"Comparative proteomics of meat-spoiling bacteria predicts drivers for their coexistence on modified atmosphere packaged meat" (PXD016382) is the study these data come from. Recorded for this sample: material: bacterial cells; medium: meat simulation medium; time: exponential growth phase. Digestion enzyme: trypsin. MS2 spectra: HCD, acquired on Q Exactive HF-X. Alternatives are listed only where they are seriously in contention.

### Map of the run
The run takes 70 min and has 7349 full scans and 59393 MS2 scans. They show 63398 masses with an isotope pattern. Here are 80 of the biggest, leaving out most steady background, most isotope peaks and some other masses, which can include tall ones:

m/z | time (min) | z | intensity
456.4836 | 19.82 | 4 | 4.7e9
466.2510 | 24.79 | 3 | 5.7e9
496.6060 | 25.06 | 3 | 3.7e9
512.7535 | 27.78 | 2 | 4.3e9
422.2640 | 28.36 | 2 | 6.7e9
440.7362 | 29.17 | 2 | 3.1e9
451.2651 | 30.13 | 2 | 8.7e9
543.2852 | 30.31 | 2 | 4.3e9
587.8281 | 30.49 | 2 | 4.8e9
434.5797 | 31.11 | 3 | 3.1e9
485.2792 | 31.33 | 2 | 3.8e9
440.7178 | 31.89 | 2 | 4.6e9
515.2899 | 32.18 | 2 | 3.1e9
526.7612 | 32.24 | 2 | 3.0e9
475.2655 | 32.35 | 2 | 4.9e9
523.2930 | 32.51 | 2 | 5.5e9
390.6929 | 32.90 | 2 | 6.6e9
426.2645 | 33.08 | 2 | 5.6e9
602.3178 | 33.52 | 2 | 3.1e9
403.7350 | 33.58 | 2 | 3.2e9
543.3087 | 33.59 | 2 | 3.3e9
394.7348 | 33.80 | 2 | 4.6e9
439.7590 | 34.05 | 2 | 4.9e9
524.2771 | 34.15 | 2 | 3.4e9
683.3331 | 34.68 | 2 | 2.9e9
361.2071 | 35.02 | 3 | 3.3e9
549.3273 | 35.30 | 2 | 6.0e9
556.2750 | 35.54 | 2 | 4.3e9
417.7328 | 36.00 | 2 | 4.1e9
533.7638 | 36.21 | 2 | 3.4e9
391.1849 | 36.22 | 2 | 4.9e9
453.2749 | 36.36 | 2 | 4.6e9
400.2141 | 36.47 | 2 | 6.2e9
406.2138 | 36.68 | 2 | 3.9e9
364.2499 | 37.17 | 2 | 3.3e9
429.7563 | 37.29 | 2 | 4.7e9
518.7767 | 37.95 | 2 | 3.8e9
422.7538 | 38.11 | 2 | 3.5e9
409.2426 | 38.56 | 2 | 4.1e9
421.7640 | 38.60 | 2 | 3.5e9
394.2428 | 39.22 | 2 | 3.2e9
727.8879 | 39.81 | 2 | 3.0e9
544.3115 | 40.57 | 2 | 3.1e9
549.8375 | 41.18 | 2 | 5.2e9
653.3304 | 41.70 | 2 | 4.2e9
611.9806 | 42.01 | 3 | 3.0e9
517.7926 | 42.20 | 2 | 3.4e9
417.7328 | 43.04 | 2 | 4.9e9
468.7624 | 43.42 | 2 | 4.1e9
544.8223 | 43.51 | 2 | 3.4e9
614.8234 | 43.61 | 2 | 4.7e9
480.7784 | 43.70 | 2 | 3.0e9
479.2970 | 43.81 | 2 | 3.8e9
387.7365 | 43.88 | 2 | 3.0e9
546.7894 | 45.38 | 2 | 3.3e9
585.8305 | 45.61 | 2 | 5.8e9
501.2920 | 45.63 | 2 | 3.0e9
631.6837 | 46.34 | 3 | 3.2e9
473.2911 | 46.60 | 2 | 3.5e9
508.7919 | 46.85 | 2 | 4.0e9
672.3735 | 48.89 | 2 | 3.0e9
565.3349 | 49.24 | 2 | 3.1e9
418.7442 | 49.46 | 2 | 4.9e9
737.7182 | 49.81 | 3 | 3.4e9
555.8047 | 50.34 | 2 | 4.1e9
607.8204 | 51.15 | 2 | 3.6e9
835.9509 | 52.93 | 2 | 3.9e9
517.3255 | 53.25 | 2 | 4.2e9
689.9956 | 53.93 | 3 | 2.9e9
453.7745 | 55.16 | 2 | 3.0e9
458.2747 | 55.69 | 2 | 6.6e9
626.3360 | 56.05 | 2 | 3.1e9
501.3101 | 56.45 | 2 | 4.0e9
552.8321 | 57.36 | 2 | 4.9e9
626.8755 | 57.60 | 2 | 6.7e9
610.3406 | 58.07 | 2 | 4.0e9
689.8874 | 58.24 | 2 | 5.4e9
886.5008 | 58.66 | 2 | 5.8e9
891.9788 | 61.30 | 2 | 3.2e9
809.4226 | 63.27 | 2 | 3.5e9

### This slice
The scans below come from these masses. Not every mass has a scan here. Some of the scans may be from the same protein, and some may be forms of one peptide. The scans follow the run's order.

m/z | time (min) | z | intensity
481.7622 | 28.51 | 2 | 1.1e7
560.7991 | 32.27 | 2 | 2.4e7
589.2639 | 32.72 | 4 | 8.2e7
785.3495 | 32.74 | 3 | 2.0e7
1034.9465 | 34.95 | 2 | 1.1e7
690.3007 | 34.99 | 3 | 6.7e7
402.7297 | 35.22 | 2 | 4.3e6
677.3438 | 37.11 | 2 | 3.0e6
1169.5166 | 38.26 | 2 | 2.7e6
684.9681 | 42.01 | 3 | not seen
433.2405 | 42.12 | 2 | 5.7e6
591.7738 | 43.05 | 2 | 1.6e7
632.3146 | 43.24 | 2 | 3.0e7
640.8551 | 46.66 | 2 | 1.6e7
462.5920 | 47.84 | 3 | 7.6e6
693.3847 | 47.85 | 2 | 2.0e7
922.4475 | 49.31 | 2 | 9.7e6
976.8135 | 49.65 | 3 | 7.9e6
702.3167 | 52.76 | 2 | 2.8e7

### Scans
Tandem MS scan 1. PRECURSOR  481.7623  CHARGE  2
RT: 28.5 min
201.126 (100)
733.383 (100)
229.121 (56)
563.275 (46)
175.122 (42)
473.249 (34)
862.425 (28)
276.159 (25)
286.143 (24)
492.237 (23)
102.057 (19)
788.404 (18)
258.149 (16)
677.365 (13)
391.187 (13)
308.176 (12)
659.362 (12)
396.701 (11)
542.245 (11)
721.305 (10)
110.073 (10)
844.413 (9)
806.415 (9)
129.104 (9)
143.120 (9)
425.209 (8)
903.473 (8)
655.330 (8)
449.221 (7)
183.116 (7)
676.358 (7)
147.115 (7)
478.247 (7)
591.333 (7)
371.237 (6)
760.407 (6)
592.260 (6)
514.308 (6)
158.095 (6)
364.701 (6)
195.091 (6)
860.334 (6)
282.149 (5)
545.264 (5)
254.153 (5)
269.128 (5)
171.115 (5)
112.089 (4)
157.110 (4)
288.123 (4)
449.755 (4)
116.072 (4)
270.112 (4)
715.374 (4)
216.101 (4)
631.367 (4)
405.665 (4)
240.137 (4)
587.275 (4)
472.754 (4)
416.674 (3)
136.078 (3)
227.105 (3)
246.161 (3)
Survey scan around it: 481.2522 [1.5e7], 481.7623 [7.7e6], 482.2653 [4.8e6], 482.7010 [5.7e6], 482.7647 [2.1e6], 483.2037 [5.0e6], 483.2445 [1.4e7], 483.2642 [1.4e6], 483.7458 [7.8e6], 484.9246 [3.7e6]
Top hit: REYPLER
Confidence: secure
From: Elongation factor G (fusA, A0A9Q3XSP0)
Peak annotations: imm(E) = 102.057, imm(R-NH3) = 112.089, imm(Y) = 136.078, y1-H2O = 157.110, y1-NH3 = 158.095, y1 = 175.122, b2-NH3 = 269.128, b3 = 449.221, precursor-H2O++ = 472.754, precursor-NH3++ = 473.249, y4 = 514.308, a5 = 631.367, b5 = 659.362, y5 = 677.365, a6 = 760.407, b6 = 788.404, y6 = 806.415
Probably mixed in: VEGIATDEK [z=2] - y1 = 147.115, b2 = 229.121, y2 = 276.159, b3 = 286.143, y3 = 391.187, y4 = 492.237, y5 = 563.275, y6 = 676.358, y7 = 733.383, y8 = 862.425

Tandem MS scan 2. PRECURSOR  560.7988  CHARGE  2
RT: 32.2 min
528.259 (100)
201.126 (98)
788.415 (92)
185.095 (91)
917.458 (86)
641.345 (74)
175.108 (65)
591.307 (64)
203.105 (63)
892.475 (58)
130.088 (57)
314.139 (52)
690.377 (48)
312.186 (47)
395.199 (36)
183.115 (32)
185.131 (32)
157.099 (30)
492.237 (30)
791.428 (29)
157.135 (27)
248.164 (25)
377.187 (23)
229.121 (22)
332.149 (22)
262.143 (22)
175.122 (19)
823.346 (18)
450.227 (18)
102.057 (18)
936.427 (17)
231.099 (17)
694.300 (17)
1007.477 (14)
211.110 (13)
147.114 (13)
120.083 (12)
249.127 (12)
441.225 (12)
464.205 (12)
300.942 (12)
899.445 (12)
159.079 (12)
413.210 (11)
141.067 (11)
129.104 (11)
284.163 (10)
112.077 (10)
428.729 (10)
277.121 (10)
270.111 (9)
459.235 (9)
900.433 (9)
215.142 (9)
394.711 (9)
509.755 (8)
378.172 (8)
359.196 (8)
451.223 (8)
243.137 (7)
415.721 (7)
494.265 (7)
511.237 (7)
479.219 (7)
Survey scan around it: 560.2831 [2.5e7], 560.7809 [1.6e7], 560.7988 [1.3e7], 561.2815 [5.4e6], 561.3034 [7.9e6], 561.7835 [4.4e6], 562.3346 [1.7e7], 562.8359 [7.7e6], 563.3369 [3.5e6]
Top hit: EVTTVVDETK
Confidence: secure
From: Dyp-type peroxidase (C122C_0217, A0A9Q3SXE6)
Peak annotations: a1 = 102.057, y1-H2O = 129.104, y1-NH3 = 130.088, y1 = 147.114, a2 = 201.126, b2-H2O = 211.110, b2 = 229.121, y2 = 248.164, y3-H2O = 359.196, b4-H2O = 413.210, y4 = 492.237, y5 = 591.307, y6 = 690.377, y7 = 791.428, y8 = 892.475
Probably mixed in: TTEFLSEHR [z=2] - y1 = 175.122, b2 = 203.105, b3 = 332.149, y3 = 441.225, b4 = 479.219, y4 = 528.259, y5 = 641.345, y6 = 788.415, y7 = 917.458

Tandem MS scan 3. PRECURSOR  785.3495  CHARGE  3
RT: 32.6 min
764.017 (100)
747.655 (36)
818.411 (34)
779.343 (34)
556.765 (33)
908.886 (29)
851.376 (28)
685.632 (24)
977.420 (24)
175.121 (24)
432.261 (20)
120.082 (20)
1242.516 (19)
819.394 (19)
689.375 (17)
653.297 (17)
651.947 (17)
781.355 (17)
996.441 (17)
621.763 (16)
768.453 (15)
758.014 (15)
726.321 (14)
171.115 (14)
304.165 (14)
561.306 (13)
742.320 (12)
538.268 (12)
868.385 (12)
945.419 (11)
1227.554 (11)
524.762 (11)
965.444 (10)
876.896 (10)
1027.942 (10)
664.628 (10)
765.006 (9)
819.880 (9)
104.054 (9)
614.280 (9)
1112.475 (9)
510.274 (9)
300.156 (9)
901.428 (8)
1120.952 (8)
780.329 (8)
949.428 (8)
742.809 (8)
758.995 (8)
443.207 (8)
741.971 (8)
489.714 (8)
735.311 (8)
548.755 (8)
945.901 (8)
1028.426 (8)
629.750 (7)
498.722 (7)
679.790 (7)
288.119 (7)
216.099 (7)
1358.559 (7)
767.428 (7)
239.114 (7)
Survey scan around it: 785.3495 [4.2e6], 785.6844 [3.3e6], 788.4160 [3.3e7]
Top hit: IGETHDGASQMDFM[+15.9949]EQEKER
Confidence: secure
From: Elongation factor G (fusA, A0A9Q3XSP0)
Peak annotations: imm(M) = 104.054, imm(F) = 120.082, b2 = 171.115, y1 = 175.121, SQ internal = 216.099, b3 = 300.156, y2 = 304.165, y3 = 432.261, b10-H2O++ = 489.714, b10++ = 498.722, a5 = 510.274, y8-CH4SO++ = 524.762, b5 = 538.268, y8++ = 556.765, y4 = 561.306, y9++ = 614.280, b12++ = 621.763, b6 = 653.297, y10++ = 679.790, y17+++ = 685.632, y5 = 689.375, y11-NH3++ = 735.311, y19+++ = 747.655, precursor-CH4SO+++ = 764.017, precursor-H2O+++ = 779.343, b8 = 781.355, y6 = 818.411, y14++ = 851.376, b9 = 868.385, y15++ = 908.886, y16-CH4SO++ = 945.419, y7 = 965.444, y16++ = 977.420, b10 = 996.441, y17++ = 1027.942, y19-NH3++ = 1112.475, y9 = 1227.554, b12 = 1242.516

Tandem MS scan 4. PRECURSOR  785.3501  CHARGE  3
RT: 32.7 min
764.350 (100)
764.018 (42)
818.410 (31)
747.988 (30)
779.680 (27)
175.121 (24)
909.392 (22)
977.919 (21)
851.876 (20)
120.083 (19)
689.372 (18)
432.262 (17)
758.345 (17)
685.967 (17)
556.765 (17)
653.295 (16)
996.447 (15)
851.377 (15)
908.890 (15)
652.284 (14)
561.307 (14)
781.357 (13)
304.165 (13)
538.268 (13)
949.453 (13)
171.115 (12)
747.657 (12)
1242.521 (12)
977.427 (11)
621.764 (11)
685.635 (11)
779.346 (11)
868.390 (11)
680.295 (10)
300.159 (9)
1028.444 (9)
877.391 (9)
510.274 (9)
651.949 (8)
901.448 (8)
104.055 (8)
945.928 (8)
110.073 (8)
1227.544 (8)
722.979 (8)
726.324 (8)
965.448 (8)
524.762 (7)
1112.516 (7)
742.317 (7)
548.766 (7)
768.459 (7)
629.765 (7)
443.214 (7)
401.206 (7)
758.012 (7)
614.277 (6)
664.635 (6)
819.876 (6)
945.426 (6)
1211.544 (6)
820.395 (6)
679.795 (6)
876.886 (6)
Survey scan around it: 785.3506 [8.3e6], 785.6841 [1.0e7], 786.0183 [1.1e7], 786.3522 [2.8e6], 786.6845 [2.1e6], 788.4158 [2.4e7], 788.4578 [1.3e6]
Same precursor as scan 3 and at about the same time. The peaks in common include that scan's y9, y9++, y10++, y14++, y15++, y16++, y17+++ and y19+++.
Top hit: IGETHDGASQMDFM[+15.9949]EQEKER
Confidence: secure
From: Elongation factor G (fusA, A0A9Q3XSP0)
Peak annotations: imm(M) = 104.055, imm(H) = 110.073, imm(F) = 120.083, b2 = 171.115, y1 = 175.121, b3 = 300.159, y2 = 304.165, b4 = 401.206, y3 = 432.262, a5 = 510.274, y8-CH4SO++ = 524.762, b5 = 538.268, y8++ = 556.765, y4 = 561.307, y9++ = 614.277, b12++ = 621.764, b6 = 653.295, y10++ = 679.795, y10++ isotope = 680.295, y17+++ = 685.635, y17+++ isotope = 685.967, y5 = 689.372, y19+++ = 747.657, y19+++ isotope = 747.988, precursor-CH4SO+++ = 764.018, precursor-CH4SO+++ isotope = 764.350, precursor-H2O+++ = 779.346, precursor-NH3+++ = 779.680, b8 = 781.357, y6 = 818.410, y14++ = 851.377, y14++ isotope = 851.876, b9 = 868.390, y15-CH4SO++ = 876.886, y15-CH4SO++ isotope = 877.391, y7-CH4SO = 901.448, y15++ = 908.890, y15++ isotope = 909.392, y16-CH4SO++ = 945.426, y16-CH4SO++ isotope = 945.928, y7 = 965.448, y16++ = 977.427, b10 = 996.447, y8 = 1112.516, y9 = 1227.544, b12 = 1242.521

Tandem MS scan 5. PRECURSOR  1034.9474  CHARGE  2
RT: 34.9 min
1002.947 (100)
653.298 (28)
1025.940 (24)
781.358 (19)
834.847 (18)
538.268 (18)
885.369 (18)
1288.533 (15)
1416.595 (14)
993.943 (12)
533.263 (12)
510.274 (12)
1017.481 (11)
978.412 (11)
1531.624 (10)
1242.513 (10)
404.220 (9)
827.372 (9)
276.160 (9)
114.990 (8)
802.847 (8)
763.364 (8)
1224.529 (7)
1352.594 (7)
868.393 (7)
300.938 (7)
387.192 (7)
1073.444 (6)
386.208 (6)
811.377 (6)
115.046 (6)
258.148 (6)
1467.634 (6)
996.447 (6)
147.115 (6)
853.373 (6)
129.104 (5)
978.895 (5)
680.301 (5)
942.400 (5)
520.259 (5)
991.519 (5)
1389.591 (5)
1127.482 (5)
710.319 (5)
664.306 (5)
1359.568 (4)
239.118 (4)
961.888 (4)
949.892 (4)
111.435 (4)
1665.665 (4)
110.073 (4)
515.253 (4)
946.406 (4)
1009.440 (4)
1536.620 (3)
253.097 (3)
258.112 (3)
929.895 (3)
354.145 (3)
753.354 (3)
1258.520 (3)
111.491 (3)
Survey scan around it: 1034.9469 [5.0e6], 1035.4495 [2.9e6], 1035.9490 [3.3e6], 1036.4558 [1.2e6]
Relative to scan 3, this peptide measures about 285.15 Da lighter. Recurring here: that scan's b5, b6, b8, b9, b10 and b12. Moved by the same mass: scan 3's y3 to 147.115 (y1 here), y4 to 276.160 (y2 here), y5 to 404.220 (y3 here), y6 to 533.263 (y4 here), y7 to 680.301 (y5 here).
Top hit: IGETHDGASQMDFM[+15.9949]EQEK
Confidence: secure
From: Elongation factor G (fusA, A0A9Q3XSP0)
Peak annotations: imm(H) = 110.073, y1-H2O = 129.104, y1 = 147.115, TH internal = 239.118, HD internal = 253.097, EQ internal = 258.112, y2-H2O = 258.148, y2 = 276.160, THD internal = 354.145, y3-H2O = 386.208, y3-NH3 = 387.192, y3 = 404.220, a5 = 510.274, y4-H2O = 515.253, b5-H2O = 520.259, y4 = 533.263, b5 = 538.268, b6 = 653.298, y5 = 680.301, b7 = 710.319, b8 = 781.358, y14-CH4SO++ = 802.847, y6 = 827.372, y14++ = 834.847, y15-CH4SO++ = 853.373, b9 = 868.393, y15++ = 885.369, y7 = 942.400, y17-CH4SO++ = 946.406, y16++ = 949.892, b17++ = 961.888, y17++ = 978.412, b10 = 996.447, precursor-CH4SO++ = 1002.947, y8-CH4SO = 1009.440, precursor-H2O++ = 1025.940, y8 = 1073.444, b11 = 1127.482, y10-CH4SO = 1224.529, b12 = 1242.513, y10 = 1288.533, y12-CH4SO = 1352.594, y11 = 1359.568, b13 = 1389.591, y12 = 1416.595, y13 = 1531.624, b14 = 1536.620, b15 = 1665.665

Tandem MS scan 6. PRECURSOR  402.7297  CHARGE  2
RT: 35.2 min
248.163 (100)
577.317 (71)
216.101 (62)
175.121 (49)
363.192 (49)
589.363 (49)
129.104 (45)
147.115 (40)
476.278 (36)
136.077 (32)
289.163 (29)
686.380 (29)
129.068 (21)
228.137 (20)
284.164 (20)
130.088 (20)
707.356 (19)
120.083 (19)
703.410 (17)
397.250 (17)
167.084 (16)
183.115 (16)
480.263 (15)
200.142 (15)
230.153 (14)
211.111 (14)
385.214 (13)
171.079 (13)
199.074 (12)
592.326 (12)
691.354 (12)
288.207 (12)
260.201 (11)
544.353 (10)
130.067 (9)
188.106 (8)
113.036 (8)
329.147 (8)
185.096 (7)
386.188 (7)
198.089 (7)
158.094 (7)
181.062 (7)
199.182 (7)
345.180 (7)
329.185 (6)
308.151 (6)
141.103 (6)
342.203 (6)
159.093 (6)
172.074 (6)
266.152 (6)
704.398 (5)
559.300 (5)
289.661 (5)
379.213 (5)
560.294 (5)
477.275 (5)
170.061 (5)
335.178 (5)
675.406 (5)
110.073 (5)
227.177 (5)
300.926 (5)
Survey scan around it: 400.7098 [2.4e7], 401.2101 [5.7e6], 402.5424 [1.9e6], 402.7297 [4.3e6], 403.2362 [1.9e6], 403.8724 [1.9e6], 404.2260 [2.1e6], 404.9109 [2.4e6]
Top hit: TNILSEK
Confidence: probable
From: Bacteriocin (C122C_1160, A0ABP2B5L6)
Peak annotations: y1-H2O = 129.104, y1-NH3 = 130.088, y1 = 147.115, a2 = 188.106, b2-H2O = 198.089, b2-NH3 = 199.074, b2 = 216.101, b3 = 329.185, y3-H2O = 345.180, y3 = 363.192, y4 = 476.278, y5 = 589.363, y6-NH3 = 686.380, y6 = 703.410

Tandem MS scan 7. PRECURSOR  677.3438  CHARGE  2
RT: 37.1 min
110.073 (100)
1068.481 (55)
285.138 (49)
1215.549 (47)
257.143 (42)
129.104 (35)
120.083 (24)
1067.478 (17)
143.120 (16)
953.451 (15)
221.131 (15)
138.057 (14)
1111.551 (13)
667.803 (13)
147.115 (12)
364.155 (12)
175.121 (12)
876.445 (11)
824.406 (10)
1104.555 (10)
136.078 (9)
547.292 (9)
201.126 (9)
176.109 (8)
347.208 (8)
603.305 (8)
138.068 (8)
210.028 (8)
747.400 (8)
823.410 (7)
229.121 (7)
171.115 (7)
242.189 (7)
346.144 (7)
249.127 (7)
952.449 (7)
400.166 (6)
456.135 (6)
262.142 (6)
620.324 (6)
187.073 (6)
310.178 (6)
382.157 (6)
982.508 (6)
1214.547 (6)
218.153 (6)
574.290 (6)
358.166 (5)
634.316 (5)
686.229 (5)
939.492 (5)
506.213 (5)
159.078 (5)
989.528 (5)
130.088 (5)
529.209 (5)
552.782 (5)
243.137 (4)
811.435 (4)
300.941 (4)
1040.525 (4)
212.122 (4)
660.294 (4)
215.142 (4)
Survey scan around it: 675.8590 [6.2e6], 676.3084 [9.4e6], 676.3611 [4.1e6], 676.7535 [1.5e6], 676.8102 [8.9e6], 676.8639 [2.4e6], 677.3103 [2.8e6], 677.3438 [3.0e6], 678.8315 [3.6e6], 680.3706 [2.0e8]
Top hit: FTDIELKDEDK isolated at M+1
Confidence: secure
From: Dyp-type peroxidase (C122C_0217, A0A9Q3SXE6)
Peak annotations: imm(F) = 120.083, y1-H2O = 129.104, y1-NH3 = 130.088, y1 = 147.115, a2 = 221.131, b2 = 249.127, y2 = 262.142, b3-H2O = 346.144, b3 = 364.155, y4 = 506.213, y9++ = 552.782, y10++ = 603.305, y5 = 634.316, y6 = 747.400, y7 = 876.445, y8 = 989.528, y9 = 1104.555

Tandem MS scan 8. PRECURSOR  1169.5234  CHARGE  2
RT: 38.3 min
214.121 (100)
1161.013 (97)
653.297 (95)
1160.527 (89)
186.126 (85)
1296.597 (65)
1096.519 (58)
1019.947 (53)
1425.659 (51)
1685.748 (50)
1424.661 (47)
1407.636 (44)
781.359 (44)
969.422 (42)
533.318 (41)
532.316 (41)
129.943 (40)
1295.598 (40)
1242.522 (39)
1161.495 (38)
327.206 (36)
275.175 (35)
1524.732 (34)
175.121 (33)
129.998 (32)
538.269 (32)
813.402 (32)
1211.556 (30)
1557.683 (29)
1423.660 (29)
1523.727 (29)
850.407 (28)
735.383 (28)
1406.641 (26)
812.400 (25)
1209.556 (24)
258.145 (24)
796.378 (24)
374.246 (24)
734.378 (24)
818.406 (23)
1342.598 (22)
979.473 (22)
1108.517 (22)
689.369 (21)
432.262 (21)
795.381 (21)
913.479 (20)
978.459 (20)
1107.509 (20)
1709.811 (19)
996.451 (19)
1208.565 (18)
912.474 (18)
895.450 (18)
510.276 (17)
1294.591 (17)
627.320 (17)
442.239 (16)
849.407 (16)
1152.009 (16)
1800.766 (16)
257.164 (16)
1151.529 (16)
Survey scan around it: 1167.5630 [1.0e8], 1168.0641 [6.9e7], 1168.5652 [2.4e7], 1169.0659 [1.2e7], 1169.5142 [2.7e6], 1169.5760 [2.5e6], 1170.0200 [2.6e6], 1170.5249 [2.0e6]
Compared with scan 3, this peptide measures about 15.99 Da lighter. Shared peaks include that scan's b6, b8, b10, b12, y1, y3, y5 and y6. Moved by the same mass, divided by the ion's charge: scan 3's y9 to 1211.556, y16++ to 969.422, y17++ to 1019.947.
Top hit: IGETHDGASQMDFMEQEKER
Confidence: secure
From: Elongation factor G (fusA, A0A9Q3XSP0)
Peak annotations: y1 = 175.121, y3 = 432.262, a5 = 510.276, b5 = 538.269, b6 = 653.297, y5 = 689.369, b8 = 781.359, y6 = 818.406, y16++ = 969.422, b10 = 996.451, y17++ = 1019.947, y8 = 1096.519, precursor-H2O++ = 1160.527, precursor-NH3++ = 1161.013, y9 = 1211.556, b12 = 1242.522, y10 = 1342.598, y12 = 1557.683, y14 = 1685.748, y15 = 1800.766

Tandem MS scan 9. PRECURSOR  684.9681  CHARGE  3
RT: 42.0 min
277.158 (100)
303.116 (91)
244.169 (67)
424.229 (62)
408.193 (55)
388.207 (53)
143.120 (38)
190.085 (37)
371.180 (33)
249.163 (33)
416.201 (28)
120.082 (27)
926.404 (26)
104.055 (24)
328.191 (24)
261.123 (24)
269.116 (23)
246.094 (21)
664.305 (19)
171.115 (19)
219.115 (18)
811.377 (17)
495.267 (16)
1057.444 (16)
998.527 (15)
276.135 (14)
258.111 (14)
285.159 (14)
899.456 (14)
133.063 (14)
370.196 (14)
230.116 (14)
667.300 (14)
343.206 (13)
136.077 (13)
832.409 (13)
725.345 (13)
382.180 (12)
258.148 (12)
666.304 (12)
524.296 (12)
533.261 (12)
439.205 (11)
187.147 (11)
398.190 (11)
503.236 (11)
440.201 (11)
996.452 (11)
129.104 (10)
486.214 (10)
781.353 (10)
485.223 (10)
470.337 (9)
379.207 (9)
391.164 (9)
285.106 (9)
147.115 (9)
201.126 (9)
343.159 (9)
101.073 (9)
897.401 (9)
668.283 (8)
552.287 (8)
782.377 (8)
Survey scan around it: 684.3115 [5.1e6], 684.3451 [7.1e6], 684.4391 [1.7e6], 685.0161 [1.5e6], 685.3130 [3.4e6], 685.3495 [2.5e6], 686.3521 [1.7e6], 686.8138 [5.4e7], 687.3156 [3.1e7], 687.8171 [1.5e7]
Relative to scan 5, this peptide measures about 16.00 Da lighter. Recurring here: scan 5's b8, b10, y1 and y4. Moved by the same mass: scan 5's y5 to 664.305, y6 to 811.377, y7 to 926.404, y8 to 1057.444.
Top hit: IGETHDGASQMDFMEQEK
Confidence: probable
From: Elongation factor G (fusA, A0A9Q3XSP0)
Peak annotations: imm(Q) = 101.073, imm(M) = 104.055, imm(F) = 120.082, y1-H2O = 129.104, a2 = 143.120, y1 = 147.115, b2 = 171.115, y2-H2O = 258.148, b8-H2O++ = 382.180, y4 = 533.261, y5 = 664.305, b8 = 781.353, y6 = 811.377, y7 = 926.404, b10 = 996.452, y8 = 1057.444

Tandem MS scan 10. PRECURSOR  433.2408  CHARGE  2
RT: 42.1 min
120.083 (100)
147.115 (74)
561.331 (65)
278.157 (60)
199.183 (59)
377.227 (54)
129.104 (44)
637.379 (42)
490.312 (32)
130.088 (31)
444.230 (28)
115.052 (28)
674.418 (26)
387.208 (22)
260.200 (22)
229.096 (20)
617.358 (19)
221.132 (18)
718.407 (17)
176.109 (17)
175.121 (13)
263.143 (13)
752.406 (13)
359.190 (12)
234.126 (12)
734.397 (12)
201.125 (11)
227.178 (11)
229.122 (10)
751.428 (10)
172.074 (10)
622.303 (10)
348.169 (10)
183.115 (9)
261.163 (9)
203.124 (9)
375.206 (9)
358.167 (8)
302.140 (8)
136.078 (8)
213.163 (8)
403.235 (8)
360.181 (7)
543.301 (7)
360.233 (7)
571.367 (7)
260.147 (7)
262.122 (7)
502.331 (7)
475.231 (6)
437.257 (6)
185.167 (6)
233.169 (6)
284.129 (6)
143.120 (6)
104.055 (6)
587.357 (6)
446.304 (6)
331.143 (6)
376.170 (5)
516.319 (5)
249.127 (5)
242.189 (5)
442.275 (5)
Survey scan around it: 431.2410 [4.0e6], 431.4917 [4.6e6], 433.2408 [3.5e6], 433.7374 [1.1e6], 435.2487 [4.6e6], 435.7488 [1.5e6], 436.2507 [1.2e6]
Top hit: FTDIELK
Confidence: secure
From: Dyp-type peroxidase (C122C_0217, A0A9Q3SXE6)
Peak annotations: imm(F) = 120.083, y1-H2O = 129.104, y1-NH3 = 130.088, y1 = 147.115, a2 = 221.132, y2-H2O = 242.189, b2 = 249.127, y2 = 260.200, DIE internal = 358.167, y4 = 502.331, y5 = 617.358, y6 = 718.407

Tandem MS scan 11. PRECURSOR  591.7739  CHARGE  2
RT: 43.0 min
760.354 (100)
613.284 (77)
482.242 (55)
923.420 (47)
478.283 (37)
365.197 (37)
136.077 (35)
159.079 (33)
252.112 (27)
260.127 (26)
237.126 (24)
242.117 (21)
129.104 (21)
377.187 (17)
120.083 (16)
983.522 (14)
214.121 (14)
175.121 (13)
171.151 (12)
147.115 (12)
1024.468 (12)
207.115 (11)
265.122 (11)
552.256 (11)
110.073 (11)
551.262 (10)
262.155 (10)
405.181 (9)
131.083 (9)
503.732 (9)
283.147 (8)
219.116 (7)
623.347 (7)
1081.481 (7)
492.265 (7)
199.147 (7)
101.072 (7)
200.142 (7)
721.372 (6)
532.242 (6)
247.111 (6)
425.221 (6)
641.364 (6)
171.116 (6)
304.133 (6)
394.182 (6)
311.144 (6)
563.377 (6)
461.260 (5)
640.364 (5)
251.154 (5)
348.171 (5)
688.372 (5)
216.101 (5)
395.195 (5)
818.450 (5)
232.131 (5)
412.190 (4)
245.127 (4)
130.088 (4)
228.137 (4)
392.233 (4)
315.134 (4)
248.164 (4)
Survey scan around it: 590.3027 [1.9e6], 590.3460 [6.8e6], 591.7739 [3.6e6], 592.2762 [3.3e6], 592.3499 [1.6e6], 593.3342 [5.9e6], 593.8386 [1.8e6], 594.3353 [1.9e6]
Top hit: TGTYFMGYSR
Confidence: secure
From: Dyp-type peroxidase (C122C_0217, A0A9Q3SXE6)
Peak annotations: imm(F) = 120.083, a2 = 131.083, imm(Y) = 136.077, b2 = 159.079, y1 = 175.121, a3 = 232.131, TY-CO internal = 237.126, b3-H2O = 242.117, y2-NH3 = 245.127, TY-H2O internal = 247.111, b3 = 260.127, y2 = 262.155, TY internal = 265.122, YF-CO internal = 283.147, YF internal = 311.144, TYF-H2O internal = 394.182, b4-H2O = 405.181, TYF internal = 412.190, y3 = 425.221, y4 = 482.242, y8-H2O++ = 503.732, y9-H2O++ = 532.242, b5-H2O = 552.256, y5 = 613.284, y6 = 760.354, y7 = 923.420, y8 = 1024.468, y9 = 1081.481

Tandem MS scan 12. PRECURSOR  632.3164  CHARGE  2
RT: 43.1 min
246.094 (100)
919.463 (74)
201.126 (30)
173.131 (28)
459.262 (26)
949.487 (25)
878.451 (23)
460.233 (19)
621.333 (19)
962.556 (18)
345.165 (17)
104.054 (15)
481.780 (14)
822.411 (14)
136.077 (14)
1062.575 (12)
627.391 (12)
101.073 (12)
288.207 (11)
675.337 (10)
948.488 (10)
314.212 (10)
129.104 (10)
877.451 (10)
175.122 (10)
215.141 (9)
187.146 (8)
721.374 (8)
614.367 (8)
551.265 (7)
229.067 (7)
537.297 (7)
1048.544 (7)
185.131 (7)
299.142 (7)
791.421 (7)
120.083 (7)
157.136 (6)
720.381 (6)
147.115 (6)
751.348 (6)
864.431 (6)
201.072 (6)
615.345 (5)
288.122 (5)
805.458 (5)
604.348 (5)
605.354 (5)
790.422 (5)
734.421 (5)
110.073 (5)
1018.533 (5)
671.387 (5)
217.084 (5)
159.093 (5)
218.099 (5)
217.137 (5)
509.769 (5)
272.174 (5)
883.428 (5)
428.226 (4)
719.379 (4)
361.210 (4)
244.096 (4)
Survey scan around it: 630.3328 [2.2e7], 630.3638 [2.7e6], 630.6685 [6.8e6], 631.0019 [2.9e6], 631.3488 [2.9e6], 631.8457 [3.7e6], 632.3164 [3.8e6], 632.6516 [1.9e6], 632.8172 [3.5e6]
Top hit: MNVPFSEPASGK
Confidence: secure
From: Dyp-type peroxidase (C122C_0217, A0A9Q3SXE6)
Peak annotations: imm(M) = 104.054, imm(F) = 120.083, y1-H2O = 129.104, y1 = 147.115, SE internal = 217.084, a2 = 218.099, b2-NH3 = 229.067, b2 = 246.094, b3 = 345.165, y5 = 459.262, y9++ = 460.233, y10++ = 509.769, y7 = 675.337, y8 = 822.411, y9 = 919.463, y10 = 1018.533
Probably mixed in: SIIASADQSLTR [z=2] - y1 = 175.122, b2 = 201.126, b3 = 314.212, y5 = 604.348, y6 = 719.379, y8 = 877.451, y9 = 948.488

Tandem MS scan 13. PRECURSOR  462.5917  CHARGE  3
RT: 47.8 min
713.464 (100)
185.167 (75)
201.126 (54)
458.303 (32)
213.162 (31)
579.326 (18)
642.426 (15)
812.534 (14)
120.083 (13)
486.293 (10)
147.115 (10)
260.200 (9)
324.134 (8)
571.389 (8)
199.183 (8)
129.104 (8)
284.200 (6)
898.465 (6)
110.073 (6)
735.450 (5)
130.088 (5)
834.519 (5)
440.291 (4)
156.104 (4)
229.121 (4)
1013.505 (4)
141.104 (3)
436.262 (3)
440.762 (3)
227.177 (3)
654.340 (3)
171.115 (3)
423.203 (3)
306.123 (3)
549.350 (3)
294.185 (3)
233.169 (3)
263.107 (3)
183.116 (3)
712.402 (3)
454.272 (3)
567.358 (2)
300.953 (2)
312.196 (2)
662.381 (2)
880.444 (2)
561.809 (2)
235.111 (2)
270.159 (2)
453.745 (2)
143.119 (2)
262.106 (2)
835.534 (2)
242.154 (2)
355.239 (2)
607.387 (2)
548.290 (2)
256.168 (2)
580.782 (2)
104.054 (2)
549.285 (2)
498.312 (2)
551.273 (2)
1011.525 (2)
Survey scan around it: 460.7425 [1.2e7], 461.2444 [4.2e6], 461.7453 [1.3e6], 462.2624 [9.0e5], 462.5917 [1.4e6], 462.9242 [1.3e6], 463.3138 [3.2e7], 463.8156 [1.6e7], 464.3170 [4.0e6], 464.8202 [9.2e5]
Top hit: DIGEHVQFTVLK
Confidence: secure
From: Dyp-type peroxidase (C122C_0217, A0A9Q3SXE6)
Peak annotations: imm(H) = 110.073, imm(F) = 120.083, y1-H2O = 129.104, y1-NH3 = 130.088, y1 = 147.115, a2 = 201.126, b2 = 229.121, y2 = 260.200, GEH-H2O internal = 306.123, GEH internal = 324.134, GEHV internal = 423.203, y8++ = 486.293, y10++ = 579.326, y5 = 607.387, y6 = 735.450, y7 = 834.519

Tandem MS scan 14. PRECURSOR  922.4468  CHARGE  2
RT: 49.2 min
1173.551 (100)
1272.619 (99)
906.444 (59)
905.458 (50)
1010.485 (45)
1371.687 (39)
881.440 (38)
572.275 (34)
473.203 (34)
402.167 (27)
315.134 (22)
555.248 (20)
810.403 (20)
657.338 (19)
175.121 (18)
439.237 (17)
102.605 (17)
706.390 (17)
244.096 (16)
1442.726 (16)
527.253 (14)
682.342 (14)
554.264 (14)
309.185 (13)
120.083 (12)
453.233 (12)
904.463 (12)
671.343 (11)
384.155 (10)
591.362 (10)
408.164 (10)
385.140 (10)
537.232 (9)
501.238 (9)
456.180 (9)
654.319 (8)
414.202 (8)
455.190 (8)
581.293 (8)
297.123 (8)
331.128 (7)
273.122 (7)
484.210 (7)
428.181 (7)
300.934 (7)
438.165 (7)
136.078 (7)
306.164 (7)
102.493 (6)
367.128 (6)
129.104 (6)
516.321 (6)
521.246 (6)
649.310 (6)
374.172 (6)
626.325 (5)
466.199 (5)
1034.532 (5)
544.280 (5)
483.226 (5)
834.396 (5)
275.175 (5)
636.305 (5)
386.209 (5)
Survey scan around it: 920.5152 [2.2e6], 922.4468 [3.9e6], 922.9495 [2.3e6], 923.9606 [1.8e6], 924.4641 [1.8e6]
Top hit: ASNEAVVYEAQTQFMR
Confidence: secure
From: Dyp-type peroxidase (C122C_0217, A0A9Q3SXE6)
Peak annotations: imm(F) = 120.083, imm(Y) = 136.078, y1 = 175.121, NE internal = 244.096, b3 = 273.122, NEA-H2O internal = 297.123, y2 = 306.164, NEA internal = 315.134, SNE internal = 331.128, a4 = 374.172, b4-H2O = 384.155, b4-NH3 = 385.140, b4 = 402.167, NEAV internal = 414.202, y3 = 453.233, b5-H2O = 455.190, b5-NH3 = 456.180, b5 = 473.203, a6 = 544.280, b6-H2O = 554.264, b6-NH3 = 555.248, b6 = 572.275, y4 = 581.293, b7-NH3 = 654.319, b7 = 671.343, y5 = 682.342, y6 = 810.403, y7 = 881.440, y8 = 1010.485, y9 = 1173.551, y10 = 1272.619, y11 = 1371.687, y12 = 1442.726

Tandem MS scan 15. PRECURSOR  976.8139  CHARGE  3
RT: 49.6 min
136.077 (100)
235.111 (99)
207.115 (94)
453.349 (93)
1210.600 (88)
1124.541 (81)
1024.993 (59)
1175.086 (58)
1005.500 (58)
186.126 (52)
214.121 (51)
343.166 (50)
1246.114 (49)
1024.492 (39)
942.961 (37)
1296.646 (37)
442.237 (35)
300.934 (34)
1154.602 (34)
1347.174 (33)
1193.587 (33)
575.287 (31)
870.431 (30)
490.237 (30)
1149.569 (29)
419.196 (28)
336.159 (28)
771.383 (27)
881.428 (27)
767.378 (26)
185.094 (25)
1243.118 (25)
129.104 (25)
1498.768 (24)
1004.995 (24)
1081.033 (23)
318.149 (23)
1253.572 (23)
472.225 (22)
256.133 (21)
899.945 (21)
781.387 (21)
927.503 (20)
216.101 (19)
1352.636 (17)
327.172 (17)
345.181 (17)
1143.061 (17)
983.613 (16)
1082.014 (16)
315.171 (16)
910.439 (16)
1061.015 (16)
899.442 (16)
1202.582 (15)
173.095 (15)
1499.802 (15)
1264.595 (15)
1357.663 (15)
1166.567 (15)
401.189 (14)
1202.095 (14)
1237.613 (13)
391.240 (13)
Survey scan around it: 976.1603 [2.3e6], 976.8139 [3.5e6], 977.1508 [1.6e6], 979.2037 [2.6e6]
Top hit: no reliable match

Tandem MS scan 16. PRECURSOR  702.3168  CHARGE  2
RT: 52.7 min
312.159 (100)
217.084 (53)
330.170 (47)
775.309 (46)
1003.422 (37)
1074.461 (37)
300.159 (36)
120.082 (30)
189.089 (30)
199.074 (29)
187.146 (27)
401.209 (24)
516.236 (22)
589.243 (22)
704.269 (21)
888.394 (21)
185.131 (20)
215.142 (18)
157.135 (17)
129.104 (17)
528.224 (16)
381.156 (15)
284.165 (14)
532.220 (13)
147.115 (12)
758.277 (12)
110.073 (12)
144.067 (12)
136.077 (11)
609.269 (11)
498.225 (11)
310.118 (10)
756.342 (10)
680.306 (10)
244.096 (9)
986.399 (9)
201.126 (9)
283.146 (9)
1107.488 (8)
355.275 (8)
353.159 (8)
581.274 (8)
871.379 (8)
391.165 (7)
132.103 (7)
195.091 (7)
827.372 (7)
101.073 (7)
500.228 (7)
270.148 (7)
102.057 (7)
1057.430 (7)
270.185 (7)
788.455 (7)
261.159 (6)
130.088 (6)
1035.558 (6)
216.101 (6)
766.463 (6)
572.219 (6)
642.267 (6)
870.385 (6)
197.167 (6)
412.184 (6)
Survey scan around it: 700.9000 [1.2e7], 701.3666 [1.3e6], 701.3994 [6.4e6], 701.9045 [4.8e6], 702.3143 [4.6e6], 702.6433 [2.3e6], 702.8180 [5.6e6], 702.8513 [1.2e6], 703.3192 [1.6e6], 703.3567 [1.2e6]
Top hit: DTLADIADGHFND
Confidence: secure
From: Dyp-type peroxidase (C122C_0217, A0A9Q3SXE6)
Peak annotations: imm(H) = 110.073, imm(F) = 120.082, LA-CO internal = 157.135, LA internal = 185.131, TL-CO internal = 187.146, a2 = 189.089, GH internal = 195.091, b2-H2O = 199.074, TL internal = 215.142, b2 = 217.084, ADG internal = 244.096, LAD internal = 300.159, DGH internal = 310.118, b3-H2O = 312.159, b3 = 330.170, ADGH internal = 381.156, b4 = 401.209, b5-H2O = 498.225, b5 = 516.236, y4 = 532.220, y5-NH3 = 572.219, y5 = 589.243, y6 = 704.269, y7-NH3 = 758.277, y7 = 775.309, y8-H2O = 870.385, y8 = 888.394, y9-NH3 = 986.399, y9 = 1003.422, y10-NH3 = 1057.430, y10 = 1074.461

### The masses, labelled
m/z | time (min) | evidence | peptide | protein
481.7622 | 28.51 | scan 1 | REYPLER | fusA
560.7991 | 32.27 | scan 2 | EVTTVVDETK | Dyp-type peroxidase (A0A9Q3SXE6)
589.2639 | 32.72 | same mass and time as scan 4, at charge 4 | IGETHDGASQMDFM[+15.9949]EQEKER | fusA
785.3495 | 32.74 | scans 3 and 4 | IGETHDGASQMDFM[+15.9949]EQEKER | fusA
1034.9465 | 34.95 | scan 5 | IGETHDGASQMDFM[+15.9949]EQEK | fusA
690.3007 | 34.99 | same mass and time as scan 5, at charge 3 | IGETHDGASQMDFM[+15.9949]EQEK | fusA
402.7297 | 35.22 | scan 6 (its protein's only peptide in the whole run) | TNILSEK | Bacteriocin (A0ABP2B5L6) (rests on one peptide)
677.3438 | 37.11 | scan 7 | FTDIELKDEDK isolated at M+1 | Dyp-type peroxidase (A0A9Q3SXE6)
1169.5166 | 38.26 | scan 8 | IGETHDGASQMDFMEQEKER | fusA
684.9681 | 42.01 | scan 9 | IGETHDGASQMDFMEQEK | fusA
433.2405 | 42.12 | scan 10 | FTDIELK | Dyp-type peroxidase (A0A9Q3SXE6)
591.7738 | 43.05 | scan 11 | TGTYFMGYSR | Dyp-type peroxidase (A0A9Q3SXE6)
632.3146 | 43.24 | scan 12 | MNVPFSEPASGK | Dyp-type peroxidase (A0A9Q3SXE6)
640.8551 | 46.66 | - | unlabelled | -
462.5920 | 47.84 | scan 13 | DIGEHVQFTVLK | Dyp-type peroxidase (A0A9Q3SXE6)
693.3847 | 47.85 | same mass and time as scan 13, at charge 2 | DIGEHVQFTVLK | Dyp-type peroxidase (A0A9Q3SXE6)
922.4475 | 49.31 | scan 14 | ASNEAVVYEAQTQFMR | Dyp-type peroxidase (A0A9Q3SXE6)
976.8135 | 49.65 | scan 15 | unlabelled | -
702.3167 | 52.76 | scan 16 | DTLADIADGHFND | Dyp-type peroxidase (A0A9Q3SXE6)

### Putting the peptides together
- Scans 1, 3, 4, 5, 8 and 9: 3 peptides of Elongation factor G (fusA, A0A9Q3XSP0). These scans cover residues 4-10 and 41-60 of its 703 residues.
- Scans 2, 7, 10, 11, 12, 13, 14 and 16: 8 peptides of Dyp-type peroxidase (C122C_0217, A0A9Q3SXE6). These scans cover residues 14-25, 114-129, 133-142, 215-225, 248-269 and 306-318 of its 318 residues.